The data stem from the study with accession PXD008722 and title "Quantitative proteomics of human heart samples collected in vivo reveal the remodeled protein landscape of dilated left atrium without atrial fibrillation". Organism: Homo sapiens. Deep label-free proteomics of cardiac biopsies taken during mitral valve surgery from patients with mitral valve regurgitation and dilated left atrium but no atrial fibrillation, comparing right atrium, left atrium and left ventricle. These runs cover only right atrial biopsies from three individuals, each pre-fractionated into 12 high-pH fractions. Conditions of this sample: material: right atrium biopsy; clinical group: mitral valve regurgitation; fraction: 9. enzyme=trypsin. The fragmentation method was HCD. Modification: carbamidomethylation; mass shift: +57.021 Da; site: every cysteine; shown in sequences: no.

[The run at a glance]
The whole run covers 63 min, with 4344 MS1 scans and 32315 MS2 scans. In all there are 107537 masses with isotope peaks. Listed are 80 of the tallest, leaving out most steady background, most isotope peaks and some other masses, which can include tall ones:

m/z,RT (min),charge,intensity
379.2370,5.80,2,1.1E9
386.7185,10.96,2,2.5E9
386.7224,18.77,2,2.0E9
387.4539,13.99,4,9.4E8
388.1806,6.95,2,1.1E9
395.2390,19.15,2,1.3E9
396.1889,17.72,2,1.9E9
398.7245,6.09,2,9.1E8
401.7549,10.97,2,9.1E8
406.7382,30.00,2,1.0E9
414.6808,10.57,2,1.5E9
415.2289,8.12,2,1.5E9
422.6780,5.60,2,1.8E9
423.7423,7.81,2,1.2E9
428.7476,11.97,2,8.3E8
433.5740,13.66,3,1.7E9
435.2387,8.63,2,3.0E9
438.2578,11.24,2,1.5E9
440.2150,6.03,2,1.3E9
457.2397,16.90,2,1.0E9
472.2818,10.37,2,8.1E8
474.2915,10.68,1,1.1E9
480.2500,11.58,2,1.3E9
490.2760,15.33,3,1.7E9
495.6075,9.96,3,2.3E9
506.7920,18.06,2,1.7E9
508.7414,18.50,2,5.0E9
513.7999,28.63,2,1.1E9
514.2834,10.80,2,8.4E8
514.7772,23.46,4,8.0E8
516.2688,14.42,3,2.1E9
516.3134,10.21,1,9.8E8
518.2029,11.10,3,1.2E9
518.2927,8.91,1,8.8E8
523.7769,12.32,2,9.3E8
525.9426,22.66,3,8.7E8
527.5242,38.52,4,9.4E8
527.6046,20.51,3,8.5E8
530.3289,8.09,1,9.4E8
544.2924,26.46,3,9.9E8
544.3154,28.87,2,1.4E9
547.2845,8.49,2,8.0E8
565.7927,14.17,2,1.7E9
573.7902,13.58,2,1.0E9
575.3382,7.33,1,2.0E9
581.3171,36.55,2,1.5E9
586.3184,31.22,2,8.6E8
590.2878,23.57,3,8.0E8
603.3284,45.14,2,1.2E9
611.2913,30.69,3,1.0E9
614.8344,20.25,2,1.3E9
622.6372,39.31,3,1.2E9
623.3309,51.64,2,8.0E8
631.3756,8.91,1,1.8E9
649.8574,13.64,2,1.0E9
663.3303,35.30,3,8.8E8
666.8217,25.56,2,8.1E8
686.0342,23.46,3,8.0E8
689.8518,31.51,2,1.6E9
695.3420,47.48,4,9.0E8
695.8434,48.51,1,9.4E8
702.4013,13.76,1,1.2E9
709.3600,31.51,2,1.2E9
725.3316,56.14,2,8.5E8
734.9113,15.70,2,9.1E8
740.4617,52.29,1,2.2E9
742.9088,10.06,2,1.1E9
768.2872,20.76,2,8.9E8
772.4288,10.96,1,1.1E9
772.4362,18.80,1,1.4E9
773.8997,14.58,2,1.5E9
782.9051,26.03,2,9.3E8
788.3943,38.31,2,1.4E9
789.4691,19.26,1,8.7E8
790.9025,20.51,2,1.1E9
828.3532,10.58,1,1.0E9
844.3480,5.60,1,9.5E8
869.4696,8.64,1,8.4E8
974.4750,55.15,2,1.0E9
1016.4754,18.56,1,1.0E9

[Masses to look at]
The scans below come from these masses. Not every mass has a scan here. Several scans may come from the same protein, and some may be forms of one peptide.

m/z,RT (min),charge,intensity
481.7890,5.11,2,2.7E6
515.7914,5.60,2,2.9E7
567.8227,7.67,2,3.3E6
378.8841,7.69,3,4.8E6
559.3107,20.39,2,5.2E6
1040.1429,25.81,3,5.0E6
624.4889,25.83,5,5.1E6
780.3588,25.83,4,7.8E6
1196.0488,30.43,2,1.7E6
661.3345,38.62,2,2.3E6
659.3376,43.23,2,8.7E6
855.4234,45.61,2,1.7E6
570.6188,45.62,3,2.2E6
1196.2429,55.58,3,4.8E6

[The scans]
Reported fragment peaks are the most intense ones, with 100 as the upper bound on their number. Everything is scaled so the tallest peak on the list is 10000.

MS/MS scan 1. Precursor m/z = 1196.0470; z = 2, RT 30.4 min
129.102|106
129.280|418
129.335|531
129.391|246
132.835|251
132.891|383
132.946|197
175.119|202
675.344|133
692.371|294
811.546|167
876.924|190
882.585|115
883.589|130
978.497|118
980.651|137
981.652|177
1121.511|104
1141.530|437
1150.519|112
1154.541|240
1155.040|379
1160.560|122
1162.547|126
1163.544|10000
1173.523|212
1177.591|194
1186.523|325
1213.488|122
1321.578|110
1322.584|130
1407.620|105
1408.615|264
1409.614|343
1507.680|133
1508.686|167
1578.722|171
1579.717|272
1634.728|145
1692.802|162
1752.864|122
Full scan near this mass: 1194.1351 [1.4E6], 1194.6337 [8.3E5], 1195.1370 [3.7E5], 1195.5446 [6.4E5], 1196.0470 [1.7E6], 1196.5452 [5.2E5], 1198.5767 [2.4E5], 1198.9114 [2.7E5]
Top candidate: TYQVM(ox)RECEQAGSAAPSVFSR selected as M+1 [tentative, 60%]; alternatively other [tentative, 40%]
Annotated peaks:
- 175.12: y_1
- 675.34: y_6-17
- 692.37: y_6
- 978.50: y_10
- 1160.56: y_12-17
- 1163.54: precursor-64^2
- 1177.59: y_12
- 1213.49: b_9

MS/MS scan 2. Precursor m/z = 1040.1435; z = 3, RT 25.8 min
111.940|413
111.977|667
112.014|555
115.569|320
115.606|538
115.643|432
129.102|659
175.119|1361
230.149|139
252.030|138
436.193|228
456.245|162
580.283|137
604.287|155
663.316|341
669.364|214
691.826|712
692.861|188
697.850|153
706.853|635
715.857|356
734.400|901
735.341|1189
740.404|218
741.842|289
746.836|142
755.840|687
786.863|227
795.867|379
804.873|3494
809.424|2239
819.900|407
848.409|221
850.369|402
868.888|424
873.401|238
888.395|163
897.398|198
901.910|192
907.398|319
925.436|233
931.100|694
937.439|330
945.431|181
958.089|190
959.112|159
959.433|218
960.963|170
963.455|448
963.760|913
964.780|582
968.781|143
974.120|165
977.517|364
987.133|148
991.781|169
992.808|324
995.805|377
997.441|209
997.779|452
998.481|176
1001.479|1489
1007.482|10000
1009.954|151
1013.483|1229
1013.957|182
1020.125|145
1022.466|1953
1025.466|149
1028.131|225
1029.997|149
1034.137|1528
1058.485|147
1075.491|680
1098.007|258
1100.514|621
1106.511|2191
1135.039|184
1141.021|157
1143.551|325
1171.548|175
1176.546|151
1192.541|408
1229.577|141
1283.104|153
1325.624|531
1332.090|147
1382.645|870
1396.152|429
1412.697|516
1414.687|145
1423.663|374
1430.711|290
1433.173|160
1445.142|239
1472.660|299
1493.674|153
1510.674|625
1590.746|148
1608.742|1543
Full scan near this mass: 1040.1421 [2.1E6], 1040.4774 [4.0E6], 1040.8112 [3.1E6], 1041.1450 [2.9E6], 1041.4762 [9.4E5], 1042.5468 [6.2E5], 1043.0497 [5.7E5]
Top candidate: KTPEGRAS(ph)PAPGSGHPEGPGAHLDMNSLDR [firm, 99%]
Annotated peaks:
- 175.12: y_1
- 230.15: b_2
- 436.19: int PGSGH
- 456.25: b_4
- 663.32: y_12^2
- 669.36: b_6
- 691.83: y_13^2
- 706.85: b_15-98^2
- 735.34: y_6
- 740.40: b_7
- 746.84: b_15-18^2
- 755.84: b_15^2
- 804.87: y_15^2
- 809.42: b_8-98
- 819.90: b_17-98^2
- 848.41: b_18-98^2
- 850.37: y_7
- 868.89: b_17^2
- 873.40: y_16^2
- 888.40: b_18-18^2
- 897.40: b_18^2
- 901.91: y_17^2
- 907.40: b_8
- 945.43: y_18^2
- 960.96: b_21-98^2
- 963.46: y_8
- 963.76: y_28^3
- 977.52: b_10-98
- 997.44: y_29^3
- 997.78: y_29^3 13C
- 1007.48: precursor-98^3
- 1009.95: b_21^2
- 1013.96: y_20-17^2
- 1022.47: y_20^2
- 1034.14: precursor-18^3
- 1075.49: b_10
- 1098.01: y_22-17^2
- 1100.51: y_9
- 1106.51: y_22^2
- 1141.02: y_23-98^2
- 1143.55: b_24-98^2
- 1171.55: y_10
- 1176.55: y_24-98^2
- 1192.54: b_24^2
- 1283.10: y_26-98^2
- 1325.62: y_12
- 1332.09: y_26^2
- 1382.65: y_13
- 1396.15: y_28-98^2
- 1412.70: b_15-98
- 1423.66: b_29-98^2
- 1445.14: y_28^2
- 1472.66: b_29^2
- 1510.67: b_15
- 1608.74: y_15

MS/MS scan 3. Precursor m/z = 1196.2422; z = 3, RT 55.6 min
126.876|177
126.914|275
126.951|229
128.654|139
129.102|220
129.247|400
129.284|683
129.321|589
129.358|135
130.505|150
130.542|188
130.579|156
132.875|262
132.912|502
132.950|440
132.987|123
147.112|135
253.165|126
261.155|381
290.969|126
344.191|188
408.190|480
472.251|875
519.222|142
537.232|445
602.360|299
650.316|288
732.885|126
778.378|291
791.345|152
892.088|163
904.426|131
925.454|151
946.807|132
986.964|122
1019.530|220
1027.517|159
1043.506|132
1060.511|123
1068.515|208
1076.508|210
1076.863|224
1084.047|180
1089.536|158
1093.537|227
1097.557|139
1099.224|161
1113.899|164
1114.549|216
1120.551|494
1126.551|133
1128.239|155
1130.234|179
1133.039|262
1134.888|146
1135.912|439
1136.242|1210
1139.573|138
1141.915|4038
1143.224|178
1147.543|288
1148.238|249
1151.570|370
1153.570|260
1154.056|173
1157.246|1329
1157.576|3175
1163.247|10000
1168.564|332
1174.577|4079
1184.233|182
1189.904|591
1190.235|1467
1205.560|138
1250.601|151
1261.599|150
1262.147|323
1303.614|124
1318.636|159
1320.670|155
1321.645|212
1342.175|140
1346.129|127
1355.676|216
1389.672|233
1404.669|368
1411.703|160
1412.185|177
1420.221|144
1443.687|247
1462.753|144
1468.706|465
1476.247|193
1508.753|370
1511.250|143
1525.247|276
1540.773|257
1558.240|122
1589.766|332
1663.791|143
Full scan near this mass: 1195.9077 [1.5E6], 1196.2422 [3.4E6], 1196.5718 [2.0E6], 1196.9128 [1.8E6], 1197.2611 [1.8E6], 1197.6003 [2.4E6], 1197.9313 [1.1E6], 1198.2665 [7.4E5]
Top candidate: TSDFDTVFFVRQAARSDSGEYELSVQIENM(ox)K selected as M+1 [tentative, 55%]; alternatively other [tentative, 45%]
Annotated peaks:
- 129.10: y_1-18
- 147.11: y_1
- 344.19: y_3-64
- 408.19: y_3
- 519.22: y_4-18
- 537.23: y_4
- 650.32: y_5
- 778.38: y_6
- 1189.90: precursor-18^3
- 1190.24: precursor-17^3
- 1205.56: y_21-17^2
- 1346.13: b_24-18^2
- 1404.67: b_25^2
- 1443.69: b_12
- 1468.71: b_26^2
- 1525.25: b_27^2
- 1589.77: b_28^2

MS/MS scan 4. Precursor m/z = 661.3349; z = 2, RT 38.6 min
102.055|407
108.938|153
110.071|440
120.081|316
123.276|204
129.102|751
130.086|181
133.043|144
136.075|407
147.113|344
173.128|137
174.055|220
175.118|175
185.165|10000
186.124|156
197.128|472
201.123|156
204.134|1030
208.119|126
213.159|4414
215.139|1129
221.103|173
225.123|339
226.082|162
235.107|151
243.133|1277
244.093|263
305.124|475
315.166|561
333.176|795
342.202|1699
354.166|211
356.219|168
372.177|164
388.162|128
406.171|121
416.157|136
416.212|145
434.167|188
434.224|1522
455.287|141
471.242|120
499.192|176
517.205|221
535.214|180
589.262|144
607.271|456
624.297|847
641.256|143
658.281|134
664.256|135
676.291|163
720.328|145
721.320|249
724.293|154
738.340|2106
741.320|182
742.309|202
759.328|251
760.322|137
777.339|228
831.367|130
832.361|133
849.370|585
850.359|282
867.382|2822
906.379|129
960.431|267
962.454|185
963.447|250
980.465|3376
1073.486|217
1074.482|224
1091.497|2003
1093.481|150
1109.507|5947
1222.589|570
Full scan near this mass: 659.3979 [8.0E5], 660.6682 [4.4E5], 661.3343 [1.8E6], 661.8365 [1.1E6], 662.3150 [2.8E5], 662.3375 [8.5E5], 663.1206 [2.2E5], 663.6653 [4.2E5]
Top candidate: VIELENW(kyn)TEGK [good, 90%]
Annotated peaks:
- 102.06: E immonium
- 129.10: y_1-18
- 130.09: y_1-17
- 147.11: y_1
- 185.17: a_2
- 186.12: y_2-18
- 204.13: y_2
- 213.16: b_2
- 215.14: int IE-28
- 225.12: int IE-18
- 226.08: int EN-18
- 243.13: int IE
- 244.09: int EN
- 305.12: int NW(kyn)
- 315.17: y_3-18
- 333.18: y_3
- 342.20: b_3
- 354.17: int ELE-18
- 356.22: int IEL
- 372.18: int ELE
- 388.16: int NW(kyn)T-18
- 406.17: int NW(kyn)T
- 416.16: int ENW(kyn)-18
- 416.21: y_4-18
- 434.17: int ENW(kyn)
- 434.22: y_4
- 455.29: b_4
- 535.21: int ENW(kyn)T
- 607.27: y_5-17
- 624.30: y_5
- 720.33: y_6-18
- 721.32: y_6-17
- 738.34: y_6
- 849.37: y_7-18
- 850.36: y_7-17
- 867.38: y_7
- 962.45: y_8-18
- 963.45: y_8-17
- 980.47: y_8
- 1091.50: y_9-18
- 1109.51: y_9
- 1222.59: y_10

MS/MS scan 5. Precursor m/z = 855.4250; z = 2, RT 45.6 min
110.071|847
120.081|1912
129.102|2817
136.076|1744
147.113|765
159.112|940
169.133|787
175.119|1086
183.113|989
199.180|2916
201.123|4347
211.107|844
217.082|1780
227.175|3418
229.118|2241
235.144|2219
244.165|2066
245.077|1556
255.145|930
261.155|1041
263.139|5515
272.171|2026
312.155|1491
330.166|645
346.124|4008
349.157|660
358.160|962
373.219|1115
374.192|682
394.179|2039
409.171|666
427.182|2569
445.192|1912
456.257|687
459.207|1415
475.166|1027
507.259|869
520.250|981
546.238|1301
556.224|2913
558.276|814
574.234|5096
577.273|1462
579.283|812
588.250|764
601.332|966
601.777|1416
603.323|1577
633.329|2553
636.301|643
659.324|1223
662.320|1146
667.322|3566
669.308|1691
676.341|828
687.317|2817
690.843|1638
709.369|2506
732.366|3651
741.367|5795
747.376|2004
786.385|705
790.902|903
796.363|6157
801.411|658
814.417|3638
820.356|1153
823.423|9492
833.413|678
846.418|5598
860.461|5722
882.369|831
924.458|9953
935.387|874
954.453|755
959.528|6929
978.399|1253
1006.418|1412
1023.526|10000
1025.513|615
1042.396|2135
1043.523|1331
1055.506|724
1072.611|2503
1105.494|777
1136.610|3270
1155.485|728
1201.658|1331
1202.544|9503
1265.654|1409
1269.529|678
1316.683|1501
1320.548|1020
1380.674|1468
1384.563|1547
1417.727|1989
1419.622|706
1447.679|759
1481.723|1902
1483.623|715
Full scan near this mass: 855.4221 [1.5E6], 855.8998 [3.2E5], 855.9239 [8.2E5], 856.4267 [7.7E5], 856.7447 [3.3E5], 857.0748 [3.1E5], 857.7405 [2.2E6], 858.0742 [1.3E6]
Top candidate: EVTDEIVKEFM(ox)TPR [firm, 99%]
Annotated peaks:
- 120.08: F immonium
- 175.12: y_1
- 201.12: a_2
- 211.11: b_2-18
- 217.08: int TD
- 229.12: b_2
- 245.08: int DE
- 255.15: y_2-17
- 272.17: y_2
- 312.16: b_3-18
- 330.17: b_3
- 346.12: int TDE
- 358.16: int DEI
- 373.22: y_3
- 427.18: b_4-18
- 445.19: b_4
- 456.26: y_4-64
- 459.21: int TDEI
- 520.25: y_4
- 546.24: a_5
- 556.22: b_5-18
- 574.23: b_5
- 601.33: y_10-64^2
- 603.32: y_5-64
- 633.33: y_10^2
- 659.32: a_6
- 667.32: y_5
- 687.32: b_6
- 690.84: y_11^2
- 709.37: y_12-64^2
- 732.37: y_12-18^2
- 741.37: y_12^2
- 786.39: b_7
- 790.90: y_13^2
- 796.36: y_6
- 823.42: precursor-64^2
- 846.42: precursor-18^2
- 860.46: y_7-64
- 924.46: y_7
- 959.53: y_8-64
- 1023.53: y_8
- 1025.51: b_9-18
- 1043.52: b_9
- 1072.61: y_9-64
- 1136.61: y_9
- 1201.66: y_10-64
- 1265.65: y_10
- 1316.68: y_11-64
- 1380.67: y_11
- 1417.73: y_12-64
- 1481.72: y_12

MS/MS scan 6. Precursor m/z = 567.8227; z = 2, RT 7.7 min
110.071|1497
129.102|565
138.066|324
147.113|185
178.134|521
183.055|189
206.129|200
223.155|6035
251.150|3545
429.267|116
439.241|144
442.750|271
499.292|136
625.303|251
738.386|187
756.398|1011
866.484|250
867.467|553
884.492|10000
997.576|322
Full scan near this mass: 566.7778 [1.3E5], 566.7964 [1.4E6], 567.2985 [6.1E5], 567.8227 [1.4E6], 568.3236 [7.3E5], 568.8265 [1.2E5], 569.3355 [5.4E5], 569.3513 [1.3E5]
Top candidate: HIPANRGEIK [good, 90%]
Annotated peaks:
- 110.07: H immonium
- 129.10: y_1-18
- 147.11: y_1
- 223.16: a_2
- 251.15: b_2
- 439.24: int PANR
- 442.75: y_8^2
- 499.29: y_9^2
- 625.30: int PANRGE
- 866.48: y_8-18
- 867.47: y_8-17
- 884.49: y_8
- 997.58: y_9

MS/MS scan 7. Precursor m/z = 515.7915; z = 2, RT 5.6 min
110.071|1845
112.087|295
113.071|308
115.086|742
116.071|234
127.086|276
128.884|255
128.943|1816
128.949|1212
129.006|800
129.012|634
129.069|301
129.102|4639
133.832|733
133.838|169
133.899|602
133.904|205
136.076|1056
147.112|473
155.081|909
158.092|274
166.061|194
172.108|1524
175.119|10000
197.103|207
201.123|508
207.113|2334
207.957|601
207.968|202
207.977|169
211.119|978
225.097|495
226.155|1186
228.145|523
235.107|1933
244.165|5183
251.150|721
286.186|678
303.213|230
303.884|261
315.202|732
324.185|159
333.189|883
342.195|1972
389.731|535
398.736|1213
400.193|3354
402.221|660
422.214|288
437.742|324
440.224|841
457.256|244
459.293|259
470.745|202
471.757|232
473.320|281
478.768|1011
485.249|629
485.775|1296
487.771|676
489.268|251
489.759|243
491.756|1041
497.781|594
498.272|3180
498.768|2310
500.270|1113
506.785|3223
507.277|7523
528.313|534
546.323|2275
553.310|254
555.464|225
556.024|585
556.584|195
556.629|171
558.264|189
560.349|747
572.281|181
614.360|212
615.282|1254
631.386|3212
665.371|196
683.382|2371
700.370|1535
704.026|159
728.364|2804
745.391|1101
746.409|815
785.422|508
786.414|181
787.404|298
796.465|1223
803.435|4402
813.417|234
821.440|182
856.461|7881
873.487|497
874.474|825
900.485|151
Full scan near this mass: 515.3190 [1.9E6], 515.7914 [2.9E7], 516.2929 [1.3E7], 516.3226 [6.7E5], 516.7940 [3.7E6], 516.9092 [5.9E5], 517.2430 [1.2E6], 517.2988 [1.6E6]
Top candidate: GR(me)GDASGLKR [good, 90%]
Annotated peaks:
- 112.09: R-17 immonium
- 158.09: y_1-17
- 175.12: y_1
- 211.12: b_2-17
- 228.15: b_2
- 286.19: y_2-17
- 303.21: y_2
- 400.19: b_4
- 402.22: y_8^2
- 473.32: y_4
- 478.77: y_9-17^2
- 506.79: precursor-18^2
- 507.28: precursor-17^2
- 558.26: b_6
- 560.35: y_5
- 614.36: y_6-17
- 615.28: b_7
- 631.39: y_6
- 700.37: a_8
- 728.36: b_8
- 746.41: y_7
- 785.42: y_8-18
- 786.41: y_8-17
- 803.44: y_8
- 856.46: b_9

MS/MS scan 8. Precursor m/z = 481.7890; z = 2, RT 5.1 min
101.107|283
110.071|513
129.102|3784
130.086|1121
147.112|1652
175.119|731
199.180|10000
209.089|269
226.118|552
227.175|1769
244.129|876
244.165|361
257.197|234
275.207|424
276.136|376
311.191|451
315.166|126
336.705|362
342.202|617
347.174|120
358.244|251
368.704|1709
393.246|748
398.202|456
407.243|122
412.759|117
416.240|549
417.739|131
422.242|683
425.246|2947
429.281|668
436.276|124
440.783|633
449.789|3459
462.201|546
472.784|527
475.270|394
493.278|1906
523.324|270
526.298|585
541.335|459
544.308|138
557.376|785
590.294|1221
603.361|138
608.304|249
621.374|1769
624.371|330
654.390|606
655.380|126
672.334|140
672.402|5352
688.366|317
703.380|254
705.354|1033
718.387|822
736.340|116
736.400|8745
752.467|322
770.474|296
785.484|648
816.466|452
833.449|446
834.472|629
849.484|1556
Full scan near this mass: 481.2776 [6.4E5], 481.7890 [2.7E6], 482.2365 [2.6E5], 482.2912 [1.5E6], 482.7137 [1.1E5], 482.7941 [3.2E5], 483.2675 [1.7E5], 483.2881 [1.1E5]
Top candidate: LIDKAM(ox)KK [firm, 99%]
Annotated peaks:
- 101.11: K immonium
- 129.10: y_1-18
- 130.09: y_1-17
- 147.11: y_1
- 199.18: a_2
- 227.18: b_2
- 244.13: int DK
- 257.20: y_2-18
- 275.21: y_2
- 276.14: int M(ox)K
- 311.19: y_5^2
- 315.17: int DKA
- 336.71: y_6-64^2
- 342.20: b_3
- 347.17: int KAM(ox)
- 358.24: y_3-64
- 368.70: y_6^2
- 393.25: y_7-64^2
- 416.24: y_7-18^2
- 422.24: y_3
- 425.25: y_7^2
- 429.28: y_4-64
- 449.79: precursor-64^2
- 462.20: int DKAM(ox)
- 472.78: precursor-18^2
- 475.27: y_4-18
- 493.28: y_4
- 523.32: b_5-18
- 541.34: b_5
- 557.38: y_5-64
- 621.37: y_5
- 624.37: b_6-64
- 672.40: y_6-64
- 688.37: b_6
- 718.39: y_6-18
- 736.40: y_6
- 752.47: b_7-64
- 785.48: y_7-64
- 816.47: b_7
- 849.48: y_7

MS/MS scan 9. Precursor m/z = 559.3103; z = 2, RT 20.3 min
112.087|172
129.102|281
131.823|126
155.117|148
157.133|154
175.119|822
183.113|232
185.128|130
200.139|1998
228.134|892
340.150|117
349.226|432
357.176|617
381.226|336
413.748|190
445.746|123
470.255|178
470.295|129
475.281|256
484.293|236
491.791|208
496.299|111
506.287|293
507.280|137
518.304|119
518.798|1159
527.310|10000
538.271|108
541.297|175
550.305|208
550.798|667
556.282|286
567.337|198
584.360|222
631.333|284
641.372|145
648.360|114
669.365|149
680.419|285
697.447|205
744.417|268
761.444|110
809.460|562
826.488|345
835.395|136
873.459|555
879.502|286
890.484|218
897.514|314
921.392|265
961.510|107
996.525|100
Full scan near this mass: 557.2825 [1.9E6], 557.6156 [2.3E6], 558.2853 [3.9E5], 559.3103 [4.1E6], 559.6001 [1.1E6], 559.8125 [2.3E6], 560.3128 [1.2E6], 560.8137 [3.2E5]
Top candidate: NIELAVM(ox)RR [firm, 99%]
Annotated peaks:
- 112.09: R-17 immonium
- 175.12: y_1
- 200.14: a_2
- 228.13: b_2
- 340.15: b_3-17
- 349.23: y_6-64^2
- 357.18: b_3
- 381.23: y_6^2
- 413.75: y_7-64^2
- 445.75: y_7^2
- 470.26: b_4
- 527.31: precursor-64^2
- 541.30: b_5
- 550.31: precursor-18^2
- 550.80: precursor-17^2
- 584.36: y_5-64
- 631.33: y_5-17
- 648.36: y_5
- 697.45: y_6-64
- 744.42: y_6-17
- 761.44: y_6
- 826.49: y_7-64
- 873.46: y_7-17
- 879.50: b_8-64
- 890.48: y_7

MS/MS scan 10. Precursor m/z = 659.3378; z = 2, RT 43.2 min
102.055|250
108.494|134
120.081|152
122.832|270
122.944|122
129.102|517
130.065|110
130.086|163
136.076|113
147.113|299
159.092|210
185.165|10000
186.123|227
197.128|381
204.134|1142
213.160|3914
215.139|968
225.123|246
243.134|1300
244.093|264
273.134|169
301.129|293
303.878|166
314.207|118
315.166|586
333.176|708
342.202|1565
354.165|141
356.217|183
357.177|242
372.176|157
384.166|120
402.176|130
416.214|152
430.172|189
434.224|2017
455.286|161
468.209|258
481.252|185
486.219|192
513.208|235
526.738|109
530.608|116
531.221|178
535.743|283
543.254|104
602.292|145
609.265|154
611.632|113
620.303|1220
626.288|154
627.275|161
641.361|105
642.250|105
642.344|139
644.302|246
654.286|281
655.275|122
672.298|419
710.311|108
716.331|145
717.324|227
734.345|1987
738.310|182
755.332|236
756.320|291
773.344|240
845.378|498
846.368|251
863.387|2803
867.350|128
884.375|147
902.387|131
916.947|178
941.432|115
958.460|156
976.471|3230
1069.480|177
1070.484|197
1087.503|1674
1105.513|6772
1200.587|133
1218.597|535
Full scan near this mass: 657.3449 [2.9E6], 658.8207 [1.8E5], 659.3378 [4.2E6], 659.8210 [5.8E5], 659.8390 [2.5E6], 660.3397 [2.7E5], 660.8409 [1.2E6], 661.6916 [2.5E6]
Compared with scan 4, the neutral mass is about 3.99 Da lighter. Recurring here: that scan's b_2, b_3, b_4, y_1, y_2, y_3 and y_4. Moved by the same mass: scan 4's y_5 to 620.30, y_6 to 734.35, y_7 to 863.39, y_8 to 976.47, y_9 to 1105.51.
Top candidate: VIELENWTEGK [firm, 99%]
Annotated peaks:
- 102.06: E immonium
- 129.10: y_1-18
- 130.09: y_1-17
- 147.11: y_1
- 159.09: W immonium
- 185.17: a_2
- 186.12: y_2-18
- 204.13: y_2
- 213.16: b_2
- 215.14: int IE-28
- 225.12: int IE-18
- 243.13: int IE
- 244.09: int EN
- 273.13: int NW-28
- 301.13: int NW
- 314.21: a_3
- 315.17: y_3-18
- 333.18: y_3
- 342.20: b_3
- 354.17: int ELE-18
- 356.22: int IEL
- 357.18: int LEN
- 372.18: int ELE
- 384.17: int NWT-18
- 402.18: int NWT
- 416.21: y_4-18
- 430.17: int ENW
- 434.22: y_4
- 455.29: b_4
- 486.22: int ELEN
- 531.22: int ENWT
- 543.25: int LENW
- 602.29: y_5-18
- 620.30: y_5
- 716.33: y_6-18
- 717.32: y_6-17
- 734.35: y_6
- 845.38: y_7-18
- 846.37: y_7-17
- 863.39: y_7
- 958.46: y_8-18
- 976.47: y_8
- 1087.50: y_9-18
- 1105.51: y_9
- 1200.59: y_10-18
- 1218.60: y_10

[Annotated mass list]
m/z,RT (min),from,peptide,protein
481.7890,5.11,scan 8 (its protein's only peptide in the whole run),LIDKAM(ox)KK,FIS1 (rests on one peptide)
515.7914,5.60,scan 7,GR(me)GDASGLKR,TOMM70
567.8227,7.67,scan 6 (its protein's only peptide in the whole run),HIPANRGEIK,LARP1 (rests on one peptide)
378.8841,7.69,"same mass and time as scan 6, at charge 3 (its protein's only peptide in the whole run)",HIPANRGEIK,LARP1 (rests on one peptide)
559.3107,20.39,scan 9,NIELAVM(ox)RR,PSMA7
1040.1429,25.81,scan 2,KTPEGRAS(ph)PAPGSGHPEGPGAHLDMNSLDR,TOMM70
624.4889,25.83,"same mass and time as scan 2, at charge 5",KTPEGRAS(ph)PAPGSGHPEGPGAHLDMNSLDR,TOMM70
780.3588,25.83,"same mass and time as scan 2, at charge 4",KTPEGRAS(ph)PAPGSGHPEGPGAHLDMNSLDR,TOMM70
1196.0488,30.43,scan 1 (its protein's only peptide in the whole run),TYQVM(ox)RECEQAGSAAPSVFSR selected as M+1 (uncertain),"MUSTN1, if the peptide is right (rests on one peptide)"
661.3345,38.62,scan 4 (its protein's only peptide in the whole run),VIELENW(kyn)TEGK,ECHDC1 (rests on one peptide)
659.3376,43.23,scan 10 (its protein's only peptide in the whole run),VIELENWTEGK,ECHDC1 (rests on one peptide)
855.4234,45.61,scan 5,EVTDEIVKEFM(ox)TPR,WARS1
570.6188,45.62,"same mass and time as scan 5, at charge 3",EVTDEIVKEFM(ox)TPR,WARS1
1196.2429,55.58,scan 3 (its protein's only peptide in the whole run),TSDFDTVFFVRQAARSDSGEYELSVQIENM(ox)K selected as M+1 (uncertain),"MYBPC2, if the peptide is right (rests on one peptide)"

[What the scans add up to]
- Scans 2 and 7: 2 peptides of Mitochondrial import receptor subunit TOM70 (TOMM70, O94826). These scans cover residues 70-79 and 84-113 of its 608 residues.